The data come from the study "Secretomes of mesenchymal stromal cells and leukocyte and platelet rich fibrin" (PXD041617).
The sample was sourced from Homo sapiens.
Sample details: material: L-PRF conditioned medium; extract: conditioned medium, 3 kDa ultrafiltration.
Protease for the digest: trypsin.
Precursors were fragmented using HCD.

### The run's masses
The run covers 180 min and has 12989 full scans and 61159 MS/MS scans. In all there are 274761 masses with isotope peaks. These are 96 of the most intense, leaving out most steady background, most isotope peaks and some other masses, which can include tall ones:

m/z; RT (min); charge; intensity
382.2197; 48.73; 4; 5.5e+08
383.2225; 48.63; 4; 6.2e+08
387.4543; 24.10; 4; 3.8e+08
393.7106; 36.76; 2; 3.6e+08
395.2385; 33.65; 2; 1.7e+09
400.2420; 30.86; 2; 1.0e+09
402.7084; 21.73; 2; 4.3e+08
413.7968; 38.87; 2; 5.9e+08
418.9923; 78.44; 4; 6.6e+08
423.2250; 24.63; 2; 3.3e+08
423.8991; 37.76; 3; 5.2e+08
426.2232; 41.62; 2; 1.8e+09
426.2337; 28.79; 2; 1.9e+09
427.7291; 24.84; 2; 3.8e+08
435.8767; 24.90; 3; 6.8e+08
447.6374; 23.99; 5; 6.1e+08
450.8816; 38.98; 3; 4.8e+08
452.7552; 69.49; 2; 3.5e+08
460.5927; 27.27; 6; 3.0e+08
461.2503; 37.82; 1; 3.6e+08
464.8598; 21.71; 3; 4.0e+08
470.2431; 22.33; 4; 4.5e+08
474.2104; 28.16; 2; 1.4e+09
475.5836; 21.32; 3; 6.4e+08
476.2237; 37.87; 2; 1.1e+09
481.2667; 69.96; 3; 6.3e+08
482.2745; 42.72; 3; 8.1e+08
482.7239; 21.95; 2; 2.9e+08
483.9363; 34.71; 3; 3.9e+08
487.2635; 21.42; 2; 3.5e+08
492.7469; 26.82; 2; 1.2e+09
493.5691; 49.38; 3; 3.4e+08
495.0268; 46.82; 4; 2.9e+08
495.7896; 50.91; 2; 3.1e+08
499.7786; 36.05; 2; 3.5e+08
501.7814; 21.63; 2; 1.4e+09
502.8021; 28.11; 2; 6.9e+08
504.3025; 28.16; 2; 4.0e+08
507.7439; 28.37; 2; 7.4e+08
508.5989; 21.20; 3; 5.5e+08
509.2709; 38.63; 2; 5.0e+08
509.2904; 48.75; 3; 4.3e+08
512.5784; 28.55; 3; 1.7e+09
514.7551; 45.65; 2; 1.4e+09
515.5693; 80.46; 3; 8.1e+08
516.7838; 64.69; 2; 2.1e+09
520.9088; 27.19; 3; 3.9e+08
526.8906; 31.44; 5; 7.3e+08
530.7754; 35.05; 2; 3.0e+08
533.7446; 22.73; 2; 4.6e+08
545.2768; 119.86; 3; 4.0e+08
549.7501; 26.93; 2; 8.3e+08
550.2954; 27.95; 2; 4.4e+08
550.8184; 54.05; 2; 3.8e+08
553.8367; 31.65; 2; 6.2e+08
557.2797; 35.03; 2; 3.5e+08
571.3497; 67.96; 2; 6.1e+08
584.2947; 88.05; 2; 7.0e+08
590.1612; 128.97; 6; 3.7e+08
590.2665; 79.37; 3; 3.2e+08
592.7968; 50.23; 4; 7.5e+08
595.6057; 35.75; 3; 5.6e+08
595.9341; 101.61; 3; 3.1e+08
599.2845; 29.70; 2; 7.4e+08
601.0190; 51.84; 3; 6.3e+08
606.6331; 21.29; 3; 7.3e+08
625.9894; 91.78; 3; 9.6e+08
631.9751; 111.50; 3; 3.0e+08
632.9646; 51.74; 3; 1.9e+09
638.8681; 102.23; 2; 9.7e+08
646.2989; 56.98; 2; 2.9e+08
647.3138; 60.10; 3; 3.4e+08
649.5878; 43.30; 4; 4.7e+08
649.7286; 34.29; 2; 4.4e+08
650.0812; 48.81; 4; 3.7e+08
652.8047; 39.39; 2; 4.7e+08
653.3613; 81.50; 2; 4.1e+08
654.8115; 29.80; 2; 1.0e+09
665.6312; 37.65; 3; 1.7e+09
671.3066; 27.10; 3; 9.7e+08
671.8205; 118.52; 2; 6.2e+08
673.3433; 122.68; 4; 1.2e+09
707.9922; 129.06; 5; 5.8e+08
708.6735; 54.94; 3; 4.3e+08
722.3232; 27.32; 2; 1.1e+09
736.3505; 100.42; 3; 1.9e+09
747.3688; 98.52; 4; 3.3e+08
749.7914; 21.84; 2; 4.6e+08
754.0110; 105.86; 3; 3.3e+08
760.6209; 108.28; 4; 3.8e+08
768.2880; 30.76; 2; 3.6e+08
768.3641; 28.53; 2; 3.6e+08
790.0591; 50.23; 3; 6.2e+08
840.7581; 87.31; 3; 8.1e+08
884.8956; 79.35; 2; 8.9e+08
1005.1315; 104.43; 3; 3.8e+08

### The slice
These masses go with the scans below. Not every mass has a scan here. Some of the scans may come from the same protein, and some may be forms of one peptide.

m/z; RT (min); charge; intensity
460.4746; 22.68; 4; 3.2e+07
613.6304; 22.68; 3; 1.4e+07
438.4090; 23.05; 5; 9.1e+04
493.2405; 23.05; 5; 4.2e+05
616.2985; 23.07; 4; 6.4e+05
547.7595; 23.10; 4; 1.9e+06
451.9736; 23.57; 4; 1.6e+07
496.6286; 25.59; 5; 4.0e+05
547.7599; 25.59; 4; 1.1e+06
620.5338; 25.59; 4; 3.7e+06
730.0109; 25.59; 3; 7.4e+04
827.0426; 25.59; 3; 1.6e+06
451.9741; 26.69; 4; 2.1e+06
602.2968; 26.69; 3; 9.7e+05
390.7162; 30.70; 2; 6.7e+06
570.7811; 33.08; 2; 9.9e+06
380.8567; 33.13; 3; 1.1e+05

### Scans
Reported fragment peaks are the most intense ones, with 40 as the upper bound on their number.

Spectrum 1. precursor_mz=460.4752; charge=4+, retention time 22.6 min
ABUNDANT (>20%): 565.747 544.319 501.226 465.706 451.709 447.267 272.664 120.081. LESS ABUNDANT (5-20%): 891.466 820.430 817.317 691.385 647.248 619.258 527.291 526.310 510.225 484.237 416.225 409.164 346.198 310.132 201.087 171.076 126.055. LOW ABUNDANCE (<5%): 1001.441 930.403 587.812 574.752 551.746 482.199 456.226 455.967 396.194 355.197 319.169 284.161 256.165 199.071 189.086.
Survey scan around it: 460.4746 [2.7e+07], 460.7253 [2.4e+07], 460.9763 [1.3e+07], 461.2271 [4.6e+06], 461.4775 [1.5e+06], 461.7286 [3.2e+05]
Assignment: ESSSHHP(+15.99)GIAEFPSRGK
Confidence in the match: 0.40
From: Fibrinogen alpha chain (FGA, P02671), if the peptide is right
Ion assignments:
120.081  Imm-F
171.076  int. P(+15.99)G
189.086  a2
199.071  b2-H2O
201.087  int. AE
272.664  y5²⁺
284.161  int. P(+15.99)GI
346.198  y6²⁺
355.197  int. P(+15.99)GIA
409.164  b8-H2O²⁺
447.267  y4
455.967  parent-H2O⁴⁺
465.706  b9-H2O²⁺
484.237  int. P(+15.99)GIAE
501.226  b10-H2O²⁺
510.225  b10²⁺
526.310  y5-H2O
527.291  y5-NH3
544.319  y5
565.747  b11-H2O²⁺
574.752  b11²⁺
587.812  y11²⁺
647.248  b6-H2O
691.385  y6
817.317  b8-H2O
820.430  y7
891.466  y8
930.403  b9-H2O
1001.441  b10-H2O

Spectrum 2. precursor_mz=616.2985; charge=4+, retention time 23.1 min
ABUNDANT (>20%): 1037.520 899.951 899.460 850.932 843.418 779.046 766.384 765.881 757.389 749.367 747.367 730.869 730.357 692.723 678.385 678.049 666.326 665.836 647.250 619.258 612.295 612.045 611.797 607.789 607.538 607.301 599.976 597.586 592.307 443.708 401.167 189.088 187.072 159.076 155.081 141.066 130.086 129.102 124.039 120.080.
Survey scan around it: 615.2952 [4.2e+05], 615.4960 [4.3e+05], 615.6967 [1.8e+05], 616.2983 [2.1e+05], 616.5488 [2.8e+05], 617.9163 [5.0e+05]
Assignment: ESSSHHPGIAEFPSRGKSSSYSK
Confidence in the match: 0.90
From: Fibrinogen alpha chain (FGA, P02671)
Ion assignments:
120.080  Imm-F
129.102  y1-H2O
130.086  y1-NH3
155.081  int. PG
189.088  a2
401.167  b8-H2O²⁺
592.307  y11²⁺
599.976  y17³⁺
611.797  parent-H2O⁴⁺
612.045  parent-NH3⁴⁺
612.295  parent-NH3⁴⁺+i
647.250  b6-H2O
665.836  y12²⁺
730.357  y13²⁺
749.367  y21³⁺
765.881  y14²⁺
766.384  y14²⁺+i
843.418  y8
850.932  y16²⁺
899.460  y17²⁺

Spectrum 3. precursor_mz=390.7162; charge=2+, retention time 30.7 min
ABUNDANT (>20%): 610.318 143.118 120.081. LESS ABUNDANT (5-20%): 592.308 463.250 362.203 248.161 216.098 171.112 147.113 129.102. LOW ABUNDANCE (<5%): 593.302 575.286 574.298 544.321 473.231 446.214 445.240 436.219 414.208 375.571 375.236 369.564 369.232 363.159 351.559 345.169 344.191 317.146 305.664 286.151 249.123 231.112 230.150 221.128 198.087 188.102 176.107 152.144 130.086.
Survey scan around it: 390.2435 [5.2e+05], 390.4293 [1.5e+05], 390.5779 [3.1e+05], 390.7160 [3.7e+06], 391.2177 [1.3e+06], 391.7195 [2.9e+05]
Assignment: GIFTNTK
Confidence in the match: 0.99
From: Fibrinogen alpha chain (FGA, P02671)
Ion assignments:
120.081  Imm-F
129.102  y1-H2O
130.086  y1-NH3
143.118  a2
147.113  y1
171.112  b2
188.102  int. TN-CO
198.087  int. TN-H2O
216.098  int. TN
221.128  int. FT-CO
230.150  y2-H2O
231.112  int. FT-H2O
248.161  y2
249.123  int. FT
305.664  y5²⁺
317.146  int. TNT
344.191  y3-H2O
362.203  y3
445.240  y4-H2O
463.250  y4
592.308  y5-H2O
610.318  y5

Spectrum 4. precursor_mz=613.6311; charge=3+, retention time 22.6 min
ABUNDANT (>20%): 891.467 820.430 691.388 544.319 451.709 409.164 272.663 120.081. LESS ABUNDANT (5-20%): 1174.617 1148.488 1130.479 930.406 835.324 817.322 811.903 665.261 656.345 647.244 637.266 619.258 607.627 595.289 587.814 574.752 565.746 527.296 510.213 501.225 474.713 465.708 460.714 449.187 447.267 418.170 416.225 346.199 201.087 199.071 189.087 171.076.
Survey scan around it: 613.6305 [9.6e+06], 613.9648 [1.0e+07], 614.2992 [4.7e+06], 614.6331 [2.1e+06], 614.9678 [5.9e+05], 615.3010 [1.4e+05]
Assignment: ESSSHHP(+15.99)GIAEFPSRGK
Confidence in the match: 0.75
From: Fibrinogen alpha chain (FGA, P02671), if the peptide is right
Ion assignments:
120.081  Imm-F
171.076  int. P(+15.99)G
189.087  a2
199.071  b2-H2O
201.087  int. AE
272.663  y5²⁺
346.199  y6²⁺
409.164  b8-H2O²⁺
418.170  b8²⁺
447.267  y4
449.187  int. SSHH
465.708  b9-H2O²⁺
474.713  b9²⁺
501.225  b10-H2O²⁺
527.296  y5-NH3
544.319  y5
565.746  b11-H2O²⁺
574.752  b11²⁺
587.814  y11²⁺
607.627  parent-H2O³⁺
637.266  a6
656.345  y12²⁺
665.261  b6
691.388  y6
811.903  y15²⁺
817.322  b8-H2O
820.430  y7
835.324  b8
891.467  y8
930.406  b9-H2O
1130.479  b11-H2O
1148.488  b11
1174.617  y11

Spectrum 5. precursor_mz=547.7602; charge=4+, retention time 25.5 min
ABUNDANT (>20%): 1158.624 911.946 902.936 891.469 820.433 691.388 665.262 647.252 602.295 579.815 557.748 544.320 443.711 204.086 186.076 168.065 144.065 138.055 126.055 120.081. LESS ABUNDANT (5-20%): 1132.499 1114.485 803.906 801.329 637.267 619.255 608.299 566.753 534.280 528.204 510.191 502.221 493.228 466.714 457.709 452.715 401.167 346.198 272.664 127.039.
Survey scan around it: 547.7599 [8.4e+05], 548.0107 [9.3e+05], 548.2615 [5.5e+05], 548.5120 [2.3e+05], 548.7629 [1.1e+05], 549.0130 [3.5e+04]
Assignment: ESSSHHPGIAEFPSRGK + O-linked sugar of composition HexNAc1Hex1 (+365.132 Da) (site open)
Confidence in the match: 0.90
From: Fibrinogen alpha chain (FGA, P02671)
Ion assignments:
120.081  Imm-F
138.055  ox HexNAc fragment
144.065  ox HexNAc fragment
168.065  ox HexNAc-2H2O
186.076  ox HexNAc-H2O
204.086  ox HexNAc
272.664  y5²⁺
346.198  y6²⁺
401.167  b8-H2O²⁺
457.709  b9-H2O²⁺
466.714  b9²⁺
493.228  b10-H2O²⁺
510.191  b5-H2O
528.204  b5
544.320  y5
557.748  b11-H2O²⁺
566.753  b11²⁺
579.815  y11²⁺
608.299  Y0³⁺
637.267  a6
647.252  b6-H2O
665.262  b6
691.388  y6
801.329  b8-H2O
803.906  y15²⁺
820.433  y7
891.469  y8
911.946  Y0²⁺
1114.485  b11-H2O
1132.499  b11
1158.624  y11

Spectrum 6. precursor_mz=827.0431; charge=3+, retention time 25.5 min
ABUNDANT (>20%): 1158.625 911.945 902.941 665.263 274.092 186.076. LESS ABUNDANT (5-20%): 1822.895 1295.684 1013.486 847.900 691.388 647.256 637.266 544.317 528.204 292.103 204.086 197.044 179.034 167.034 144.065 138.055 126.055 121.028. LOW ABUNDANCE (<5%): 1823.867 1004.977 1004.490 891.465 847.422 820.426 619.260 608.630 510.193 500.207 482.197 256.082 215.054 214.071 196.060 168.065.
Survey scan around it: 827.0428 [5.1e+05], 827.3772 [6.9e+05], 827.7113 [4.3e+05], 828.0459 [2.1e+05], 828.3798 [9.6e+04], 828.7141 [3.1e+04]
Assignment: ESSSHHPGIAEFPSRGK plus O-linked sugar of composition HexNAc1Hex1NeuAc1 (+656.228 Da), site not determined
Confidence in the match: 0.90
From: Fibrinogen alpha chain (FGA, P02671)
Ion assignments:
138.055  ox HexNAc fragment
144.065  ox HexNAc fragment
168.065  ox HexNAc-2H2O
186.076  ox HexNAc-H2O
204.086  ox HexNAc
274.092  ox NeuAc-H2O
292.103  ox NeuAc
500.207  a5
510.193  b5-H2O
528.204  b5
544.317  y5
637.266  a6
647.256  b6-H2O
665.263  b6
691.388  y6
820.426  y7
847.422  y16²⁺
891.465  y8
911.945  Y0²⁺
1013.486  Y1²⁺
1158.625  y11
1295.684  y12
1822.895  Y0

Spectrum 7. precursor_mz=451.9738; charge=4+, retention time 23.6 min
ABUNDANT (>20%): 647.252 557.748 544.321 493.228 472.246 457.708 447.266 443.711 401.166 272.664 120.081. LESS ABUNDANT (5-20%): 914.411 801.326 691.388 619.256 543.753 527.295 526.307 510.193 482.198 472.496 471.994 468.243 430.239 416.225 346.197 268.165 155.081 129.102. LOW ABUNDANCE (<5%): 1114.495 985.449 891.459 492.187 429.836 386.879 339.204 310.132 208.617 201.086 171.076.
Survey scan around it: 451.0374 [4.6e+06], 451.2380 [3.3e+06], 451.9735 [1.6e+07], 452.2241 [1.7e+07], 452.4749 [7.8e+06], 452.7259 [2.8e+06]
Assignment: ESSS(-18.01)HHPGIAEFPSRGK
Confidence in the match: 0.25
Runners-up: ES(-18.01)SSHHPGIAEFPSRGK, probability 0.25; ESS(-18.01)SHHPGIAEFPSRGK, probability 0.25; E(-18.01)SSSHHPGIAEFPSRGK, probability 0.15
From: Fibrinogen alpha chain (FGA, P02671)
Ion assignments (best match):
120.081  Imm-F
129.102  y1-H2O
155.081  int. PG
201.086  int. AE
268.165  int. PGI
272.664  y5²⁺
339.204  int. PGIA
346.197  y6²⁺
386.879  y11³⁺
401.166  b8²⁺
430.239  y4-NH3
447.266  y4
457.708  b9²⁺
468.243  int. PGIAE
482.198  a5
492.187  b5-H2O
493.228  b10²⁺
510.193  b5
526.307  y5-H2O
527.295  y5-NH3
544.321  y5
557.748  b11²⁺
619.256  a6
647.252  b6
691.388  y6
801.326  b8
891.459  y8
914.411  b9
985.449  b10
1114.495  b11

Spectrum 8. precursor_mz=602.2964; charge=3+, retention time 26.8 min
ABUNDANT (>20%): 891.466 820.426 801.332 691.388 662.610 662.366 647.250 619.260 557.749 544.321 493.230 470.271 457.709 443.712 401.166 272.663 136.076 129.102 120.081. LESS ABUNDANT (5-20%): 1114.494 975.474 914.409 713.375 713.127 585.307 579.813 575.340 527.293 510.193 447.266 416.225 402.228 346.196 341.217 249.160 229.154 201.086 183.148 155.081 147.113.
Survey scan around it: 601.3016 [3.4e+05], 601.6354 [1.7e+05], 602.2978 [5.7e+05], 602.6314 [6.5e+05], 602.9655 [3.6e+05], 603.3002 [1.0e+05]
Assignment: (-18.01)-ESSSHHPGIAEFPSRGK
Confidence in the match: 0.75
From: Fibrinogen alpha chain (FGA, P02671), if the peptide is right
Ion assignments:
120.081  Imm-F
129.102  y1-H2O
147.113  y1
155.081  int. PG
201.086  int. AE
272.663  y5²⁺
346.196  y6²⁺
401.166  b8²⁺
447.266  y4
457.709  b9²⁺
493.230  b10²⁺
510.193  b5
527.293  y5-NH3
544.321  y5
557.749  b11²⁺
579.813  y11²⁺
619.260  a6
647.250  b6
691.388  y6
801.332  b8
820.426  y7
891.466  y8
914.409  b9
1114.494  b11

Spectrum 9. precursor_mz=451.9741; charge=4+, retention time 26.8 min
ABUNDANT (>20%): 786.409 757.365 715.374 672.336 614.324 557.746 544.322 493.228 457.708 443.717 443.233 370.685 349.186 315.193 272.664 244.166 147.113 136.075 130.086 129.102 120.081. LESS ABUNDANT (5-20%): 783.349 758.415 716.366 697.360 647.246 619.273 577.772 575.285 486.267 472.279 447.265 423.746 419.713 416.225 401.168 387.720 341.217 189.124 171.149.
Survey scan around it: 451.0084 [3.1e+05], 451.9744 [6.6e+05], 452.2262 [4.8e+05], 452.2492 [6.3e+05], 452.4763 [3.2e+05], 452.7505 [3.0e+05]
Assignment: ESSS(-18.01)HHPGIAEFPSRGK
Confidence in the match: 0.25
Runners-up: ES(-18.01)SSHHPGIAEFPSRGK, probability 0.25; ESS(-18.01)SHHPGIAEFPSRGK, probability 0.25; E(-18.01)SSSHHPGIAEFPSRGK, probability 0.15
From: Fibrinogen alpha chain (FGA, P02671)
Ion assignments (best match):
120.081  Imm-F
129.102  y1-H2O
130.086  y1-NH3
147.113  y1
272.664  y5²⁺
401.168  b8²⁺
419.713  y16⁴⁺
447.265  y4
457.708  b9²⁺
493.228  b10²⁺
544.322  y5
557.746  b11²⁺
647.246  b6

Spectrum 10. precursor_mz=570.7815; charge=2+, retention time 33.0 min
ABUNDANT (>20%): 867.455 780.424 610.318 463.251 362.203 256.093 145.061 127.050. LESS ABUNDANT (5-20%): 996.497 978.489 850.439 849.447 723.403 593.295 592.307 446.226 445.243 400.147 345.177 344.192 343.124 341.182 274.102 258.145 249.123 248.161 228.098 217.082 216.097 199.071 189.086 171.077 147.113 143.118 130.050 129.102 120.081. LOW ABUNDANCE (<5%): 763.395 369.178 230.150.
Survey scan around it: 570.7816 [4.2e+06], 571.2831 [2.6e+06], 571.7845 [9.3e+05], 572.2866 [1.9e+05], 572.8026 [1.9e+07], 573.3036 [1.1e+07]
Relative to scan 3, the neutral mass is about 360.13 Da heavier. The peaks in common include that scan's y1, y2, y3, y4 and y5.
Assignment: GSESGIFTNTK
Confidence in the match: 0.99
From: Fibrinogen alpha chain (FGA, P02671)
Ion assignments:
120.081  Imm-F
127.050  b2-H2O
129.102  y1-H2O
145.061  b2
147.113  y1
189.086  int. SE-CO
199.071  int. SE-H2O
216.097  int. TN
217.082  int. SE
230.150  y2-H2O
248.161  y2
249.123  int. FT
256.093  b3-H2O
258.145  int. SGI
274.102  b3
343.124  b4-H2O
344.192  y3-H2O
345.177  y3-NH3
362.203  y3
400.147  b5-H2O
445.243  y4-H2O
446.226  y4-NH3
463.251  y4
592.307  y5-H2O
593.295  y5-NH3
610.318  y5
723.403  y6
763.395  y7-NH3
780.424  y7
849.447  y8-H2O
867.455  y8
978.489  y9-H2O
996.497  y9

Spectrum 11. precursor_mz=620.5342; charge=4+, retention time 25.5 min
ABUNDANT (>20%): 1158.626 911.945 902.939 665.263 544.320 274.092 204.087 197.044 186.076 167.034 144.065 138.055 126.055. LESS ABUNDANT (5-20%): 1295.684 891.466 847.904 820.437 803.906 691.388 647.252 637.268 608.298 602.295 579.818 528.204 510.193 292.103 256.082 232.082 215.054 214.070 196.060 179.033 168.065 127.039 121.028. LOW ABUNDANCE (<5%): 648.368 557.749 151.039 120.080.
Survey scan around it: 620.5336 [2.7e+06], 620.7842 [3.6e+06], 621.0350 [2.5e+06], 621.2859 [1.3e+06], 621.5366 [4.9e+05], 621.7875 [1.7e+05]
Assignment: ESSSHHPGIAEFPSRGK plus O-linked sugar of composition HexNAc1Hex1NeuAc1 (+656.228 Da), site not determined
Confidence in the match: 0.90
From: Fibrinogen alpha chain (FGA, P02671)
Ion assignments:
120.080  Imm-F
138.055  ox HexNAc fragment
144.065  ox HexNAc fragment
168.065  ox HexNAc-2H2O
186.076  ox HexNAc-H2O
204.087  ox HexNAc
274.092  ox NeuAc-H2O
292.103  ox NeuAc
510.193  b5-H2O
528.204  b5
544.320  y5
557.749  b11-H2O²⁺
579.818  y11²⁺
608.298  Y0³⁺
637.268  a6
647.252  b6-H2O
665.263  b6
691.388  y6
803.906  y15²⁺
820.437  y7
891.466  y8
911.945  Y0²⁺
1158.626  y11
1295.684  y12

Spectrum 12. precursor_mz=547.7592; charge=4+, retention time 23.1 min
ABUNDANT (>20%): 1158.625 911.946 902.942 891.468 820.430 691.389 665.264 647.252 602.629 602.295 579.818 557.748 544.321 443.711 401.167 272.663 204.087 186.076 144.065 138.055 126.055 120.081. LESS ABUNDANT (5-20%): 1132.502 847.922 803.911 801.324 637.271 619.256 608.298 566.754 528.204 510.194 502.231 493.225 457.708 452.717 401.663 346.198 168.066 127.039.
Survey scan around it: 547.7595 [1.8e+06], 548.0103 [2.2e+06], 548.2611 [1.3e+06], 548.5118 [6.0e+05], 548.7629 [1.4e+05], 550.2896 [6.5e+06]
Assignment: ESSSHHPGIAEFPSRGK with O-linked sugar of composition HexNAc1Hex1 (+365.132 Da) (unlocalised)
Confidence in the match: 0.90
From: Fibrinogen alpha chain (FGA, P02671)
Ion assignments:
120.081  Imm-F
138.055  ox HexNAc fragment
144.065  ox HexNAc fragment
168.066  ox HexNAc-2H2O
186.076  ox HexNAc-H2O
204.087  ox HexNAc
272.663  y5²⁺
346.198  y6²⁺
401.167  b8-H2O²⁺
457.708  b9-H2O²⁺
493.225  b10-H2O²⁺
502.231  b10²⁺
510.194  b5-H2O
528.204  b5
544.321  y5
557.748  b11-H2O²⁺
566.754  b11²⁺
579.818  y11²⁺
608.298  Y0³⁺
637.271  a6
647.252  b6-H2O
665.264  b6
691.389  y6
801.324  b8-H2O
803.911  y15²⁺
820.430  y7
891.468  y8
911.946  Y0²⁺
1132.502  b11
1158.625  y11

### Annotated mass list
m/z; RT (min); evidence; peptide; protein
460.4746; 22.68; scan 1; ESSSHHP(+15.99)GIAEFPSRGK (only a guess); FGA, if the peptide is right
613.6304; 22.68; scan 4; ESSSHHP(+15.99)GIAEFPSRGK (uncertain); FGA, if the peptide is right
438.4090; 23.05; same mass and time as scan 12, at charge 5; ESSSHHPGIAEFPSRGK with O-linked sugar of composition HexNAc1Hex1 (+365.132 Da) (unlocalised); FGA
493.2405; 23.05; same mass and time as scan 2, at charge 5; ESSSHHPGIAEFPSRGKSSSYSK; FGA
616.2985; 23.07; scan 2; ESSSHHPGIAEFPSRGKSSSYSK; FGA
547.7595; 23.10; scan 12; ESSSHHPGIAEFPSRGK, carrying O-linked sugar of composition HexNAc1Hex1 (+365.132 Da) at an undetermined site; FGA
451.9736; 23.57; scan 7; ESSS(-18.01)HHPGIAEFPSRGK (site uncertain); FGA
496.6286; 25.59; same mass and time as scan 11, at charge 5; ESSSHHPGIAEFPSRGK with O-linked sugar of composition HexNAc1Hex1NeuAc1 (+656.228 Da); the site is not settled; FGA
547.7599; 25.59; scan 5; ESSSHHPGIAEFPSRGK, carrying O-linked sugar of composition HexNAc1Hex1 (+365.132 Da) at an undetermined site; FGA
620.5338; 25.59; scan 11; ESSSHHPGIAEFPSRGK, carrying O-linked sugar of composition HexNAc1Hex1NeuAc1 (+656.228 Da) at an undetermined site; FGA
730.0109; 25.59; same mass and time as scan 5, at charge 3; ESSSHHPGIAEFPSRGK + O-linked sugar of composition HexNAc1Hex1 (+365.132 Da) (site open); FGA
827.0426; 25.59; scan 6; ESSSHHPGIAEFPSRGK, carrying O-linked sugar of composition HexNAc1Hex1NeuAc1 (+656.228 Da) at an undetermined site; FGA
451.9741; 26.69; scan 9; ESSS(-18.01)HHPGIAEFPSRGK (site uncertain); FGA
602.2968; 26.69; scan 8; (-18.01)-ESSSHHPGIAEFPSRGK (uncertain); FGA, if the peptide is right
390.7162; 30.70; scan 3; GIFTNTK; FGA
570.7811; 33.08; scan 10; GSESGIFTNTK; FGA
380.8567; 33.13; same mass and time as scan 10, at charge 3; GSESGIFTNTK; FGA

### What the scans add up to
- Scans 2, 3, 5, 6, 7, 9, 10, 11 and 12: 4 peptides of Fibrinogen alpha chain (FGA, P02671). These scans cover residues 548-581 of its 866 residues. Scans 1, 4 and 8 may belong here too.